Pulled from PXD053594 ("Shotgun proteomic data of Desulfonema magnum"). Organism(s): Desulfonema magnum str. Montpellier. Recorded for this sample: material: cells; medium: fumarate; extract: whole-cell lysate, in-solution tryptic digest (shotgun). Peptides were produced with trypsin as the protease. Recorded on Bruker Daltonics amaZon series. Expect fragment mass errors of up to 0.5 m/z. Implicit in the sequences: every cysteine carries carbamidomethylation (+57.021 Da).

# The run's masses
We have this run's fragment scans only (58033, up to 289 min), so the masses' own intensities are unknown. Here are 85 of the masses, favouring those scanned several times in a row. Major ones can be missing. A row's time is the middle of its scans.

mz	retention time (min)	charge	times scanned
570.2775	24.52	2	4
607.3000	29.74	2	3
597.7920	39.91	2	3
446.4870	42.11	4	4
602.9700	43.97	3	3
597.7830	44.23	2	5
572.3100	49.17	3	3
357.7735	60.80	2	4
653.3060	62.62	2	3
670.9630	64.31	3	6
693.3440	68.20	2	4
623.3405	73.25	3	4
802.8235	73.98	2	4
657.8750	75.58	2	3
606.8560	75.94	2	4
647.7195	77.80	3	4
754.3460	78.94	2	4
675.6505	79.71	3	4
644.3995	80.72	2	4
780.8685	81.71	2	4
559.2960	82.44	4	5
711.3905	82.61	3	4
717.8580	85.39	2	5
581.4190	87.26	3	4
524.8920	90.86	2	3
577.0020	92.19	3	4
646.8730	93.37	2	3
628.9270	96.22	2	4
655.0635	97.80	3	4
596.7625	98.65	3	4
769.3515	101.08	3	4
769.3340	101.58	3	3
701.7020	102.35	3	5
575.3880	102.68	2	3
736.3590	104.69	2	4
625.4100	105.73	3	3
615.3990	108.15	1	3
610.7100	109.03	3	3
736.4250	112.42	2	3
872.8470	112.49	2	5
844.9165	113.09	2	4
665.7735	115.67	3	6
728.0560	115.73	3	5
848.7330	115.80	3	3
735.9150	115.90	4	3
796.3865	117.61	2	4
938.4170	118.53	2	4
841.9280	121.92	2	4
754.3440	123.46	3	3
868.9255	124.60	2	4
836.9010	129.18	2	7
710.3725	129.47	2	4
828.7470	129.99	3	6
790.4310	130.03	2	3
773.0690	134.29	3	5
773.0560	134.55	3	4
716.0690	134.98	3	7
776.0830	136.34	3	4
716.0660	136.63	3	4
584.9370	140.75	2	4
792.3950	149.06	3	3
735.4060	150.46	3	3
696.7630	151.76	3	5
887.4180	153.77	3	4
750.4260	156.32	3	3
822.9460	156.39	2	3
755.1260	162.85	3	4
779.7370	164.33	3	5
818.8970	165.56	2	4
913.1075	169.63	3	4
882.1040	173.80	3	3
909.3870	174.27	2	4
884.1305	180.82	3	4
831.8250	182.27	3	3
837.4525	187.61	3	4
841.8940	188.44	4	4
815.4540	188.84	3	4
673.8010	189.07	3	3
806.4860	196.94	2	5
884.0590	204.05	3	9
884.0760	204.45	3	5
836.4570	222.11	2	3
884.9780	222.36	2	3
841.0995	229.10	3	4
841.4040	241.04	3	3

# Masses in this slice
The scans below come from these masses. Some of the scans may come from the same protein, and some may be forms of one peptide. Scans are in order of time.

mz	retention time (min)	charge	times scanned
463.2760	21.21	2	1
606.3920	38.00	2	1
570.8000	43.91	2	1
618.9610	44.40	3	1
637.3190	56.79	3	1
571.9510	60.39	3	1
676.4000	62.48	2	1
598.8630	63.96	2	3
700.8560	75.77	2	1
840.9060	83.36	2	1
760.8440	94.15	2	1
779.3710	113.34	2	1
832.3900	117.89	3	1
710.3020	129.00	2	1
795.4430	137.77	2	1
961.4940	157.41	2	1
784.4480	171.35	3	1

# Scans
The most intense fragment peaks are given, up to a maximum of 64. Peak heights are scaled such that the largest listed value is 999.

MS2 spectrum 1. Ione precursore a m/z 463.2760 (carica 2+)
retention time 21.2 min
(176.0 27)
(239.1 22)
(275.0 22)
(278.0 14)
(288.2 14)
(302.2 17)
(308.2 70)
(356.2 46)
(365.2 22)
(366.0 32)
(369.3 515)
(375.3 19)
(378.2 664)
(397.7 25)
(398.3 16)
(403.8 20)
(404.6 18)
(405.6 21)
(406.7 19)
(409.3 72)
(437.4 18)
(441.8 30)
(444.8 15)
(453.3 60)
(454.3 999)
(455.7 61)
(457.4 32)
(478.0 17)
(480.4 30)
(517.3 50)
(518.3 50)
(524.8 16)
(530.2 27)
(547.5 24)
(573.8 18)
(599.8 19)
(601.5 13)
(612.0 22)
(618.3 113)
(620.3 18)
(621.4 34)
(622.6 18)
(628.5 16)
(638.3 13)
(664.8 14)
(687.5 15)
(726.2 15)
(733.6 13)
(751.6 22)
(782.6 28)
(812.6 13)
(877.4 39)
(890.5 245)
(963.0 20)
Candidate: LGHTAASIR - near certain
Protein: Large ribosomal subunit protein uL6 (rplF, A0A975BHI4)
Annotation:
mz,ion
308.2,b3
369.3,y7-H2O^2
378.2,y7^2
409.3,b4
454.3,precursor-H2O^2
480.4,b5
517.3,y5
618.3,y6
751.6,b8

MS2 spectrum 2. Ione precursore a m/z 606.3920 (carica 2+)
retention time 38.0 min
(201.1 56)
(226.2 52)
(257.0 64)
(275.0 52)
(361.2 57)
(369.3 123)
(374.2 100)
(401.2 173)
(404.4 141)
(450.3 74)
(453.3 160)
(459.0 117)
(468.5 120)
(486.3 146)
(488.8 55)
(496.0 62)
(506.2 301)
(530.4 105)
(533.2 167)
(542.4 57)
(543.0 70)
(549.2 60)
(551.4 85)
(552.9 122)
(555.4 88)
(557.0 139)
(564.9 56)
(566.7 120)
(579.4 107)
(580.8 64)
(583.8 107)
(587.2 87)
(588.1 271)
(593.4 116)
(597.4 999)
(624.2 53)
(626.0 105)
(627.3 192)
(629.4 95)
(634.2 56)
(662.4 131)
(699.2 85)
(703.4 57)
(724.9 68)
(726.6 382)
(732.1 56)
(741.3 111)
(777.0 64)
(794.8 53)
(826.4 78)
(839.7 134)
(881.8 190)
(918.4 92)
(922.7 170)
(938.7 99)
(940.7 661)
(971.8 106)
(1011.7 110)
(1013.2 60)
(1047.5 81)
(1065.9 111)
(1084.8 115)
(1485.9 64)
Candidate: VTATLVRPVQK - near certain
Protein: 2Fe-2S ferredoxin iron-sulfur binding and RACo domains-containing (dnm_059990, A0A975GQI5)
Annotation:
mz,ion
201.1,b2
374.2,y3
453.3,y4-H2O
468.5,b5-H2O
486.3,b5
506.2,y9^2
557.0,y10^2
597.4,precursor-H2O^2
627.3,y5
726.6,y6
839.7,y7
922.7,y8-H2O
940.7,y8
1011.7,y9
1065.9,b10

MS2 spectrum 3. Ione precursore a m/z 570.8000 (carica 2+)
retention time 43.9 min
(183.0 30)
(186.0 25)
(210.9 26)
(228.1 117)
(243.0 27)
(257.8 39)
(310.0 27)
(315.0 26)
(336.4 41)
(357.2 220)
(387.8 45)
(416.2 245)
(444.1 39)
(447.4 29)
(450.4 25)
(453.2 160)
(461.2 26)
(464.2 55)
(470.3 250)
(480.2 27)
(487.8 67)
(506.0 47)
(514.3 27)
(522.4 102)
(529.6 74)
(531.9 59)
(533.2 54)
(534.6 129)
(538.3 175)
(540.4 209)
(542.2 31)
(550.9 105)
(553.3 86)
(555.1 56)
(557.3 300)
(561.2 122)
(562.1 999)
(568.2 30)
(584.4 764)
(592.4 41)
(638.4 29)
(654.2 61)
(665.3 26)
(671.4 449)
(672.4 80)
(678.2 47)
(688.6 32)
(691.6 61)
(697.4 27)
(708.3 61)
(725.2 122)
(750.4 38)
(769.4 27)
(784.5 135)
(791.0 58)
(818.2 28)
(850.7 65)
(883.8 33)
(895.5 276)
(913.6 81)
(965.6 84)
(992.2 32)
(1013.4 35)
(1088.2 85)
Candidate: LNELSPAPGSR - near certain
Protein: Large ribosomal subunit protein uL15 (rplO, A0A975BHN2)
Annotation:
mz,ion
228.1,b2
336.4,y7^2
357.2,b3
416.2,y4
453.2,b4-NH3
470.3,b4
514.3,y10^2
540.4,b5-NH3
557.3,b5
562.1,precursor-H2O^2
584.4,y6
671.4,y7
672.4,y7 M+1
697.4,a7
708.3,b7-NH3
725.2,b7
784.5,y8
895.5,y9-H2O
913.6,y9

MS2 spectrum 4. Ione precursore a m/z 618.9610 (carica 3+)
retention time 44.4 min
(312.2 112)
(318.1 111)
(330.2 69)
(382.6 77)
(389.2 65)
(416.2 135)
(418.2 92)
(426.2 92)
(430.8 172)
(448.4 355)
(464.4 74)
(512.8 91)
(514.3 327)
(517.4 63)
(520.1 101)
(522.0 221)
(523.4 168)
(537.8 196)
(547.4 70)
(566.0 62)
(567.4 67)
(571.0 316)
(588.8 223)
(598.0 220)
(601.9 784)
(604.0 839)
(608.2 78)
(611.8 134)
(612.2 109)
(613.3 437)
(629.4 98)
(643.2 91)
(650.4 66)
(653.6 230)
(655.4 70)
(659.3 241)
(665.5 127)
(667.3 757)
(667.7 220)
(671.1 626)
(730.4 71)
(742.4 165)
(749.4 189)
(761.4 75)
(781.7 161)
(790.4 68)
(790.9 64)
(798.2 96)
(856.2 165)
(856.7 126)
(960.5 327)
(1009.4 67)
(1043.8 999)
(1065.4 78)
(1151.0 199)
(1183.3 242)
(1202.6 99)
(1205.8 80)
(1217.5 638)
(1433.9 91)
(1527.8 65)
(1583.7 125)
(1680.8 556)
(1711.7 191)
Candidate: SGGGVRPGYEGGQMPIHR - near certain
Protein: Large ribosomal subunit protein uL15 (rplO, A0A975BHN2)
Annotation:
mz,ion
312.2,y2
330.2,a5
416.2,b9^2
448.4,y8^2 or y12^3
512.8,y9^2
514.3,b6
537.8,b12^2
571.0,y16^3
601.9,b13^2
613.3,precursor-H2O^3
650.4,b8-H2O
667.3,b14^2
671.1,y12^2
749.4,y13^2
856.2,y16^2
960.5,b10
1202.6,b13
1680.8,b17

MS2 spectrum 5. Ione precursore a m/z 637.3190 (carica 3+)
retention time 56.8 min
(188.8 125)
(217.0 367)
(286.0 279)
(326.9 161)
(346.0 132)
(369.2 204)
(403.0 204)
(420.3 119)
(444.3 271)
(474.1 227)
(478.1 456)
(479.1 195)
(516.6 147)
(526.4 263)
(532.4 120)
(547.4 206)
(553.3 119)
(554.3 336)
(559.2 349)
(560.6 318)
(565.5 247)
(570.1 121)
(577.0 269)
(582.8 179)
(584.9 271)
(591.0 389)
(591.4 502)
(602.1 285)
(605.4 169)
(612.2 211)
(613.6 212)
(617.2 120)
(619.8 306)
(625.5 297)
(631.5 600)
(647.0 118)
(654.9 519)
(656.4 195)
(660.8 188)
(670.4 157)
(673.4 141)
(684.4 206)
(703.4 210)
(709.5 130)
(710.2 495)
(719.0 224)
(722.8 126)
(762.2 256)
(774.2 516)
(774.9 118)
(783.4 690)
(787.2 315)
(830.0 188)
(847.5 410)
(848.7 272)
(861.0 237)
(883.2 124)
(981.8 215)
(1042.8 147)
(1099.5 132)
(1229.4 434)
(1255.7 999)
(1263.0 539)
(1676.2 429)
Candidate: SEEQQKPQFNENLYR - near certain
Protein: DNA-directed RNA polymerase subunit alpha (rpoA, A0A975BHA2)
Annotation:
mz,ion
217.0,b2
346.0,b3
474.1,b4
478.1,y7^2 or b8^2
547.4,y4-H2O
565.5,y4 or y13^3
591.0,y9^2
602.1,b5
631.5,precursor-H2O^3
654.9,y10^2
673.4,b11^2
719.0,y11^2
783.4,y12^2
787.2,b13^2
847.5,y13^2

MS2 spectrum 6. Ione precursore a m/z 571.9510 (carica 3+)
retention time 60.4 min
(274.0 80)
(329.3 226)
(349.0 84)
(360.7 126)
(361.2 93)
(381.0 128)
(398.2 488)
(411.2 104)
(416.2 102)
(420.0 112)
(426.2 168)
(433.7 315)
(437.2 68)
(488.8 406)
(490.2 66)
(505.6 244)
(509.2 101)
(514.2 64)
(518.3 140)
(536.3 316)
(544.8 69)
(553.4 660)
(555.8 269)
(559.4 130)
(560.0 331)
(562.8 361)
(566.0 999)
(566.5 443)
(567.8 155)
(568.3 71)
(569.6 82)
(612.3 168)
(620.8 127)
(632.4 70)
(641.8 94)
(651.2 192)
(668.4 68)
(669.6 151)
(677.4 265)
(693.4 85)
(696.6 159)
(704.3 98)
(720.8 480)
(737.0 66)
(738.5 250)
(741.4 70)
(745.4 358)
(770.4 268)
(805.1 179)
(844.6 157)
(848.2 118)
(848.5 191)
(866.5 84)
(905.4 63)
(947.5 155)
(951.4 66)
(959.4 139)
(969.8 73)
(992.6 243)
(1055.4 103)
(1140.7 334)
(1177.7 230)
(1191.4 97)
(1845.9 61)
Candidate: VHSIDSVQGSDDLSVR - near certain
Protein: 4Fe-4S dicluster domain-containing protein (dnm_090980, A0A975BWC6)
Annotation:
mz,ion
274.0,y2
361.2,y3
433.7,b8^2
437.2,b4
488.8,y9^2
505.6,b10^2
566.0,precursor-H2O^3
620.8,b12^2
668.4,b13-H2O^2
677.4,b13^2
704.3,y6
720.8,b14^2
738.5,b7
770.4,b15^2
848.5,y8
866.5,b8
905.4,b9-H2O
959.4,y9-NH3

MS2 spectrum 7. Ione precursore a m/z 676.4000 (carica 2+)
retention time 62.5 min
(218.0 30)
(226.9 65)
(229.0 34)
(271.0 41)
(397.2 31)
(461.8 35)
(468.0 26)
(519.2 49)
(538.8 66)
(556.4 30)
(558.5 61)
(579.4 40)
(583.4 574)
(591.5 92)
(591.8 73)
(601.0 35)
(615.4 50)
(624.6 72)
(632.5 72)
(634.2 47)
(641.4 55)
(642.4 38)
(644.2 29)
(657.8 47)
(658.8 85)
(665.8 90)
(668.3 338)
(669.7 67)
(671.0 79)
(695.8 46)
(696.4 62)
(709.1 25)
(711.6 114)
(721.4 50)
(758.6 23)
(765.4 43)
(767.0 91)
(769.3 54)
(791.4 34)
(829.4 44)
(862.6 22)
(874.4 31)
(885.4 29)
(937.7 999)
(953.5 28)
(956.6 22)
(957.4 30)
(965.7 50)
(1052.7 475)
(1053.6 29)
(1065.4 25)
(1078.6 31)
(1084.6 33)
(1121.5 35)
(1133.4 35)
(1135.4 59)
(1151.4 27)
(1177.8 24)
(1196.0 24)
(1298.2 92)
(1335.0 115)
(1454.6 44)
Candidate: GEIDPEKPVLVR - near certain
Protein: Riboflavin biosynthesis protein RibBA (ribBA, A0A975BJ47)
Annotation:
mz,ion
397.2,b4-H2O
583.4,y5
641.4,b6
668.3,precursor-NH3^2
711.6,y6
937.7,y8
1052.7,y9
1053.6,y9 M+1
1078.6,b10
1177.8,b11

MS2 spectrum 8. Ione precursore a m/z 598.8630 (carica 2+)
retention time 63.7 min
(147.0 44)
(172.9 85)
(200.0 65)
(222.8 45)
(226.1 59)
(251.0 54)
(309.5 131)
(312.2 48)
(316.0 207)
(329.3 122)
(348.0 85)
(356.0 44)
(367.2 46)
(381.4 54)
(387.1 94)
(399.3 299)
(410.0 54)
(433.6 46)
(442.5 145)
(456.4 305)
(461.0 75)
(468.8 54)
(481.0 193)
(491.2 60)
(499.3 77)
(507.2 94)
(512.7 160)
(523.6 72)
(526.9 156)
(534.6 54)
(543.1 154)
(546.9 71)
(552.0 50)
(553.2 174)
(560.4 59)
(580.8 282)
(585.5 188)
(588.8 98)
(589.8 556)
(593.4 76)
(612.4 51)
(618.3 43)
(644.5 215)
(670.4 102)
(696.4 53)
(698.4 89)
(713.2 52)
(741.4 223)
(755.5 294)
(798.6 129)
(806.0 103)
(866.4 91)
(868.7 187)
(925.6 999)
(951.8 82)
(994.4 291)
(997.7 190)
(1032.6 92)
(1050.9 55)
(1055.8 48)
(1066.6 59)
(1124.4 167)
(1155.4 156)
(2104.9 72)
Candidate: AKELGLEPIVK - near certain
Protein: Acetyl-CoA acetyltransferase (dnm_072130, A0A975BT60)
Annotation:
mz,ion
312.2,b3-NH3
329.3,b3
442.5,b4
456.4,y4
499.3,b5
585.5,y5
589.8,precursor-H2O^2
612.4,b6
698.4,y6
741.4,b7
755.5,y7
868.7,y8
951.8,b9
997.7,y9
1032.6,b10-H2O
1050.9,b10

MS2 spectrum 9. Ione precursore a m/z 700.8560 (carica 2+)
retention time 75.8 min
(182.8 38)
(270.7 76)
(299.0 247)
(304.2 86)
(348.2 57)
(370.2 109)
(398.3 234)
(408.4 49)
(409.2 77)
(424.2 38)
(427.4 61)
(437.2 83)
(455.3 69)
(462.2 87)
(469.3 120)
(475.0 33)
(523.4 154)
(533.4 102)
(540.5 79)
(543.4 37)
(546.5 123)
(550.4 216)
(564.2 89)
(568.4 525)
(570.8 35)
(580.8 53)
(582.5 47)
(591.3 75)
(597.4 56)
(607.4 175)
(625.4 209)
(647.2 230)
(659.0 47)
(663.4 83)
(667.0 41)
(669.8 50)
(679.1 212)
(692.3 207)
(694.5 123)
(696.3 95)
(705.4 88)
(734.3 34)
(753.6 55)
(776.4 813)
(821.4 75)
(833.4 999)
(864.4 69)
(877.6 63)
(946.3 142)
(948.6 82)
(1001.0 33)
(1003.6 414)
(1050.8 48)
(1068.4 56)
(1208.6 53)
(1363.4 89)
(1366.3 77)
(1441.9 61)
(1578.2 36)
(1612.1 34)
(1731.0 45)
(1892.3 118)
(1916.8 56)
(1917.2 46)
Candidate: VGAAVGIGPDMEER - near certain
Protein: Inosine-5'-monophosphate dehydrogenase (guaB, A0A975BTS3)
Annotation:
mz,ion
299.0,b4
304.2,y2
370.2,a5
398.3,b5
408.4,y7-H2O^2
427.4,a6
437.2,b6-H2O
455.3,b6
550.4,b7-H2O
564.2,y4
568.4,b7
597.4,a8
607.4,b8-H2O
625.4,b8
679.1,y5
776.4,y6
833.4,y7
946.3,y8
1003.6,y9
1208.6,b13-H2O

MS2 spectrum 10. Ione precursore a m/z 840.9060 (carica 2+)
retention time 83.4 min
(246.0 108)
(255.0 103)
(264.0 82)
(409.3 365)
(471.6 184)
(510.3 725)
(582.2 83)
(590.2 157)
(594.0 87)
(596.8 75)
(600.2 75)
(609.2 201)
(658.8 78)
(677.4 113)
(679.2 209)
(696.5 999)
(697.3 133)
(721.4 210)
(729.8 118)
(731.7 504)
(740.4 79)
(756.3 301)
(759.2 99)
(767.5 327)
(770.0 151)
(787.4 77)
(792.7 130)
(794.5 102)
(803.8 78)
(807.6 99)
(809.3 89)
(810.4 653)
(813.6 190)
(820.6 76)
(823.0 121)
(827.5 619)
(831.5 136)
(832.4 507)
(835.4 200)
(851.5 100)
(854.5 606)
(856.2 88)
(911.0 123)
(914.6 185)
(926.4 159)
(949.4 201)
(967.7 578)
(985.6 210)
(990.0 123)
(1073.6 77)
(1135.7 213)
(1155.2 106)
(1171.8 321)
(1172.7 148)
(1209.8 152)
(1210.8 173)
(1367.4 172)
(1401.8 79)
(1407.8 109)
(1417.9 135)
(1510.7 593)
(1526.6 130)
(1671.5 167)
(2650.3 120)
Candidate: GIADDQNISASVTYAR - near certain
Protein: Bacterial repeat domain-containing protein (dnm_093410, A0A975GTL6)
Annotation:
mz,ion
246.0,y2
409.3,y3
510.3,y4
582.2,b6-H2O
600.2,b6
609.2,y5
696.5,y6
756.3,y14^2
767.5,y7
809.3,b8-H2O
810.4,b8-NH3
827.5,b8
854.5,y8
914.6,b9
949.4,y9-H2O
967.7,y9
985.6,b10
1171.8,b12
1172.7,b12 M+1
1209.8,y11
1407.8,a14
1417.9,b14-H2O
1510.7,y14

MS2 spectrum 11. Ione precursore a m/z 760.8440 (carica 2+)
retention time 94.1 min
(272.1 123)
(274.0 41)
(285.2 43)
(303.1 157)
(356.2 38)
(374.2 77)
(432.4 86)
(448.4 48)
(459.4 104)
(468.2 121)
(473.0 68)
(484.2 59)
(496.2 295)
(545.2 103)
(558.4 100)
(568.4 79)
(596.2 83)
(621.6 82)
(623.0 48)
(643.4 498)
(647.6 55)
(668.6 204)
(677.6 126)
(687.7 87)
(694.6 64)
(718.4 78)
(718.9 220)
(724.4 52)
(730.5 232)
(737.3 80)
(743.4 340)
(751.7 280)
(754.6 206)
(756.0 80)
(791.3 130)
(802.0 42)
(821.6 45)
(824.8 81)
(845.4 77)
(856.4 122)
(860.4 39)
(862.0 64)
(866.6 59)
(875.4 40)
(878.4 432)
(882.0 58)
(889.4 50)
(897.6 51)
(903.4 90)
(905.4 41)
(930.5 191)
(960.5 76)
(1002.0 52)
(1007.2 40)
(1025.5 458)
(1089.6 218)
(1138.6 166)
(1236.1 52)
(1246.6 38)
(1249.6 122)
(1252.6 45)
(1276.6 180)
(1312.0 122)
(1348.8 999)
Candidate: GDPLLFSDDECPR - near certain
Protein: Acetyl-CoA acetyltransferase (atoB, A0A975BPU3)
Annotation:
mz,ion
272.1,y2
432.4,y3
496.2,b5
643.4,b6
730.5,b7
791.3,y6
845.4,b8
860.4,y7-H2O
878.4,y7
960.5,b9
1025.5,y8
1089.6,b10
1138.6,y9
1249.6,b11
1348.8,y11

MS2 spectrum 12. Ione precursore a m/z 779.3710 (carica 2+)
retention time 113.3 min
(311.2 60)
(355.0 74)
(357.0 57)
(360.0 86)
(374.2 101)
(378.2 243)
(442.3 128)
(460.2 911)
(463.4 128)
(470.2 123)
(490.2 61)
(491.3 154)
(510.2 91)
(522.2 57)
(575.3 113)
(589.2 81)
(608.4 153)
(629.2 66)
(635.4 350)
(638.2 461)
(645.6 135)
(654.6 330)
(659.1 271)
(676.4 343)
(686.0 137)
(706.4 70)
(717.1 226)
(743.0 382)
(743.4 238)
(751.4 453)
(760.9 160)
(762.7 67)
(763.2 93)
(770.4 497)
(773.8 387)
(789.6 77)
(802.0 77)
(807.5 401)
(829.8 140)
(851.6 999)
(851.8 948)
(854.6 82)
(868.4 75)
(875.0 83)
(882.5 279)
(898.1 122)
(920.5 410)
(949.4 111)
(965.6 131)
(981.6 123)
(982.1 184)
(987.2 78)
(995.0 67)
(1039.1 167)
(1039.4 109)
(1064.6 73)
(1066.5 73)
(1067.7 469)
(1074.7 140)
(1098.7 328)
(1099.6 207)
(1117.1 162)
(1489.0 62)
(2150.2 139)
Candidate: (pyro)-QEHLFLMTDPTDK - near certain
Protein: Double Cache domain-containing protein (dnm_018720, A0A975GLK2)
Annotation:
mz,ion
378.2,b3
442.3,y4-H2O
460.2,y4
463.4,a4
491.3,b4
575.3,y5
638.2,b5
676.4,y6
706.4,b12^2
751.4,b6
770.4,precursor-H2O^2
807.5,y7
882.5,b7
920.5,y8
965.6,b8-H2O
1067.7,y9
1098.7,b9
1099.6,b9 M+1

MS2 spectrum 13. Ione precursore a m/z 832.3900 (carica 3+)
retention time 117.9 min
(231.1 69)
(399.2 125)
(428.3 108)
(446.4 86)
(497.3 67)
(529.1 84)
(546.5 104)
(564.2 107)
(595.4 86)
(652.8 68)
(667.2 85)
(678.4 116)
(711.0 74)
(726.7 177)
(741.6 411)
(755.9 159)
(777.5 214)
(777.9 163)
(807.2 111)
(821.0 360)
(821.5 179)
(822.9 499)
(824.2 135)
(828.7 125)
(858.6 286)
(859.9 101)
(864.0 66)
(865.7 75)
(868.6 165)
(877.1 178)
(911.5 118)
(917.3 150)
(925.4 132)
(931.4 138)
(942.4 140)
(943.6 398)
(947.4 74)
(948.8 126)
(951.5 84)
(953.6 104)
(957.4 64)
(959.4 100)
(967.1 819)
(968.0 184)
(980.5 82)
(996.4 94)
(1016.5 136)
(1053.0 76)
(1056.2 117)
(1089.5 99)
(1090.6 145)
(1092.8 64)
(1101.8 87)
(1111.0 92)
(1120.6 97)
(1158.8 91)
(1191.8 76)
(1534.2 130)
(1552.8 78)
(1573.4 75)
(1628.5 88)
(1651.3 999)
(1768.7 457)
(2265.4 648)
Candidate: TESFVYQSAPEISIPTAHAGDFK - near certain
Protein: Riboflavin biosynthesis protein RibBA (ribBA, A0A975BJ47)
Annotation:
mz,ion
231.1,b2
428.3,b7^2
529.1,y10^2
564.2,b5
741.6,y14^2
755.9,y21^3
777.9,y15^2
821.0,y16^2
911.5,b17^2
925.4,b8-NH3 or y9-H2O
942.4,b8
943.6,y9
957.4,y18-H2O^2
996.4,b9-NH3
1089.5,y20^2
1101.8,b21^2
1552.8,b14
1768.7,y17
2265.4,y21

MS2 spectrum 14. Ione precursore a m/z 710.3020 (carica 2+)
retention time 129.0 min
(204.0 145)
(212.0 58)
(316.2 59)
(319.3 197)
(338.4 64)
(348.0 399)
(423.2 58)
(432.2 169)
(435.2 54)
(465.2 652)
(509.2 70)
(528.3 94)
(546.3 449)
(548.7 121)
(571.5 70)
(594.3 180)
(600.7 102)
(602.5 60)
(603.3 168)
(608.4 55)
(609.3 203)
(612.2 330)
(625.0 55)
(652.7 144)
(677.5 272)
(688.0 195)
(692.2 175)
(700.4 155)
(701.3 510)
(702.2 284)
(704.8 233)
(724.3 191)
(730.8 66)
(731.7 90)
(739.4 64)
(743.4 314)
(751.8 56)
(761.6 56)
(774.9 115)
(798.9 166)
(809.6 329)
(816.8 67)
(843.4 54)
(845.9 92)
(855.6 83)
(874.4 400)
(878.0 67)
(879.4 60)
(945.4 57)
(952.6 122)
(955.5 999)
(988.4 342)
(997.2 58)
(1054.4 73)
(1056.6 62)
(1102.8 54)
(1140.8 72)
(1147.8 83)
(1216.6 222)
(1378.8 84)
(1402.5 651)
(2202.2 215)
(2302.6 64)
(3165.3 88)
Candidate: DSYVFMMNLDGK - near certain
Protein: Double Cache domain-containing protein (dnm_018720, A0A975GLK2)
Annotation:
mz,ion
319.3,y3
348.0,b3-H2O
432.2,y4
465.2,b4
546.3,y5
594.3,b5-H2O
609.3,y10^2
612.2,b5
652.7,y11^2
677.5,y6
701.3,precursor-H2O^2
743.4,b6
874.4,b7
955.5,y8
988.4,b8
1054.4,y9
1216.6,b10

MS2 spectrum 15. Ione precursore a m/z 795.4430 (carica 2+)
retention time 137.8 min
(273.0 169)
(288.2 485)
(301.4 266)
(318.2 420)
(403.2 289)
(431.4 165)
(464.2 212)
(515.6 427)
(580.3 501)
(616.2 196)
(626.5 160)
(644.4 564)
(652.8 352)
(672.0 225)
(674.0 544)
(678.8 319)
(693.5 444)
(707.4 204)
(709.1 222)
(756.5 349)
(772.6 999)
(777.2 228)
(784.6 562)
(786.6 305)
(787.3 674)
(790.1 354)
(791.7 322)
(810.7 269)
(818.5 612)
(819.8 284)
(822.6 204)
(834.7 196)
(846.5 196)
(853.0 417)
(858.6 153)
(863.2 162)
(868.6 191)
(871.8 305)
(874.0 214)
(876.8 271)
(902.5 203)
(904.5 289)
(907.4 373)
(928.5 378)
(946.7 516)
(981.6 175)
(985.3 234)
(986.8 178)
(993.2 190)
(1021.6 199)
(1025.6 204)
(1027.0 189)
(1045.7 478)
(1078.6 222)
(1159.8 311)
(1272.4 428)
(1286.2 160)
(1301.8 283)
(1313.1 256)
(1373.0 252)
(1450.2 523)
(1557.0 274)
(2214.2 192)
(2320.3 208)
Candidate: GFLINCIQENILR - near certain
Protein: Acetylornithine aminotransferase (argD, A0A975BTN6)
Annotation:
mz,ion
288.2,y2
318.2,b3
403.2,a4
431.4,b4
515.6,y4
580.3,y9^2
626.5,y5-H2O
644.4,y5
693.5,y11^2
772.6,y6
786.6,precursor-H2O^2
818.5,b7
868.6,y7-NH3
928.5,b8-H2O
946.7,b8
1045.7,y8
1159.8,y9
1272.4,y10

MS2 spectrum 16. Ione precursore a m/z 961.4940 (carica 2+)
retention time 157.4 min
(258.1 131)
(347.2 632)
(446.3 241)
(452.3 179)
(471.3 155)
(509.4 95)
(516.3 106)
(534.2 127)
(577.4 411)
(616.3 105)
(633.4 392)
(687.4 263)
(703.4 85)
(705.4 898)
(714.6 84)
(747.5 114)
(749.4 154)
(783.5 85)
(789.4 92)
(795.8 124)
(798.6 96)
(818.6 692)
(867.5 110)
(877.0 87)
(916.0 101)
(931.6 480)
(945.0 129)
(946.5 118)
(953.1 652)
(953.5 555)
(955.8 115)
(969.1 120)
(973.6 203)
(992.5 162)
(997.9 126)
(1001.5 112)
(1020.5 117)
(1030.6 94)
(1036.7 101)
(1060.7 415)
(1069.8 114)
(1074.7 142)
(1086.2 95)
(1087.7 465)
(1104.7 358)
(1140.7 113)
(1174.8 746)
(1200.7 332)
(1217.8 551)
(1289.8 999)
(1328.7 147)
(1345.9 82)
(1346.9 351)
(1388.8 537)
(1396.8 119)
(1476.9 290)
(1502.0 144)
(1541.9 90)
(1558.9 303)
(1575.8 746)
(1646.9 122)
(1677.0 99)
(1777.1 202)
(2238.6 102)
Candidate: LGYSLVDNEIIQMVAEK - near certain
Protein: Cytidylate kinase-like family protein (dnm_095300, A0A975BYP2)
Annotation:
mz,ion
347.2,y3
446.3,y4
516.3,b5-H2O
534.2,b5
577.4,y5
633.4,b6
687.4,y6-H2O
705.4,y6
818.6,y7
931.6,y8
973.6,b9-H2O
1060.7,y9
1087.7,b10-NH3
1104.7,b10
1174.8,y10
1200.7,b11-NH3
1217.8,b11
1289.8,y11
1328.7,b12-NH3
1345.9,b12
1388.8,y12
1476.9,b13
1502.0,y13
1558.9,b14-NH3
1575.8,b14
1646.9,b15

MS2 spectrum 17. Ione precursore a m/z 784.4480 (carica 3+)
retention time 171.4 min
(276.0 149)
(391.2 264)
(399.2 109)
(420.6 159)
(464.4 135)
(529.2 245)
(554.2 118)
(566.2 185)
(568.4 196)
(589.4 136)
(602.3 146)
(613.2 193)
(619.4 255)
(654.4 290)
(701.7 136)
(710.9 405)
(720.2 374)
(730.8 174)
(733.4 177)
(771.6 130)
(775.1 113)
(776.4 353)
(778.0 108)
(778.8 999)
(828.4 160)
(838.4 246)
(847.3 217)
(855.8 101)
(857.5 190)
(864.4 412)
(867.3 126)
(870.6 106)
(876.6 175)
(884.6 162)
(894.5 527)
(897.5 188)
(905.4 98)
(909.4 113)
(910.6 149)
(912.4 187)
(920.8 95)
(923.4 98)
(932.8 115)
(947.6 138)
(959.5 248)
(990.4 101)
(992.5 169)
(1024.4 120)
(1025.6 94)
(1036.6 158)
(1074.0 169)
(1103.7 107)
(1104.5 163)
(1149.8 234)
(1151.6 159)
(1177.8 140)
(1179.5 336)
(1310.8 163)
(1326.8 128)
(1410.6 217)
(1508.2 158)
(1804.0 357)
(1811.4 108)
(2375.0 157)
Candidate: IIYRIAENQVDILTIRHGAR - long shot or VITVQGEKGSLTRSVHPSVDLK selected as M+1 - long shot
Annotation for the leading candidate:
mz,ion
529.2,b4-NH3
771.6,b13^2
778.8,precursor-H2O^3
847.3,y15^2
894.5,y16-H2O^2
905.4,y8-H2O
923.4,y8
947.6,b16-H2O^2
1036.6,y9
1151.6,y10

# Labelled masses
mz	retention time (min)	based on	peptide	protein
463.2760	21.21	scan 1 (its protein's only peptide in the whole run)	LGHTAASIR	rplF (rests on one peptide)
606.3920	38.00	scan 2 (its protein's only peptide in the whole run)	VTATLVRPVQK	2Fe-2S ferredoxin iron-sulfur binding and RACo domains-containing (A0A975GQI5) (rests on one peptide)
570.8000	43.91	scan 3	LNELSPAPGSR	rplO
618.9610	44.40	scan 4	SGGGVRPGYEGGQMPIHR	rplO
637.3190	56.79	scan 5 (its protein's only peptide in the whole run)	SEEQQKPQFNENLYR	rpoA (rests on one peptide)
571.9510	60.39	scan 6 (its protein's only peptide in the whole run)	VHSIDSVQGSDDLSVR	4Fe-4S dicluster domain-containing protein (A0A975BWC6) (rests on one peptide)
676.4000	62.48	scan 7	GEIDPEKPVLVR	ribBA
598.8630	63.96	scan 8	AKELGLEPIVK	Acetyl-CoA acetyltransferase (A0A975BT60)
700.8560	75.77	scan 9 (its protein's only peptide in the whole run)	VGAAVGIGPDMEER	guaB (rests on one peptide)
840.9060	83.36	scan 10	GIADDQNISASVTYAR	Bacterial repeat domain-containing protein (A0A975GTL6)
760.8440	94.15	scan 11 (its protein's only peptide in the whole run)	GDPLLFSDDECPR	atoB (rests on one peptide)
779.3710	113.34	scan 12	(pyro)-QEHLFLMTDPTDK	Double Cache domain-containing protein (A0A975GLK2)
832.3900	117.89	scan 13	TESFVYQSAPEISIPTAHAGDFK	ribBA
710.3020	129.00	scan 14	DSYVFMMNLDGK	Double Cache domain-containing protein (A0A975GLK2)
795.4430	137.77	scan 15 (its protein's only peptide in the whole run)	GFLINCIQENILR	argD (rests on one peptide)
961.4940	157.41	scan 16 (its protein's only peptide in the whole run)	LGYSLVDNEIIQMVAEK	Cytidylate kinase-like family protein (A0A975BYP2) (rests on one peptide)
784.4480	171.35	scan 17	IIYRIAENQVDILTIRHGAR (only a guess)	-

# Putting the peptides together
- Scans 3 and 4: 2 peptides of Large ribosomal subunit protein uL15 (rplO, A0A975BHN2). These scans cover residues 3-13 and 42-59 of its 155 residues.
- Scans 7 and 13: 2 peptides of Riboflavin biosynthesis protein RibBA (ribBA, A0A975BJ47). These scans cover residues 202-224 and 243-254 of its 405 residues.
- Scans 12 and 14: 2 peptides of Double Cache domain-containing protein (dnm_018720, A0A975GLK2). These scans cover residues 65-76 and 89-101 of its 159 residues.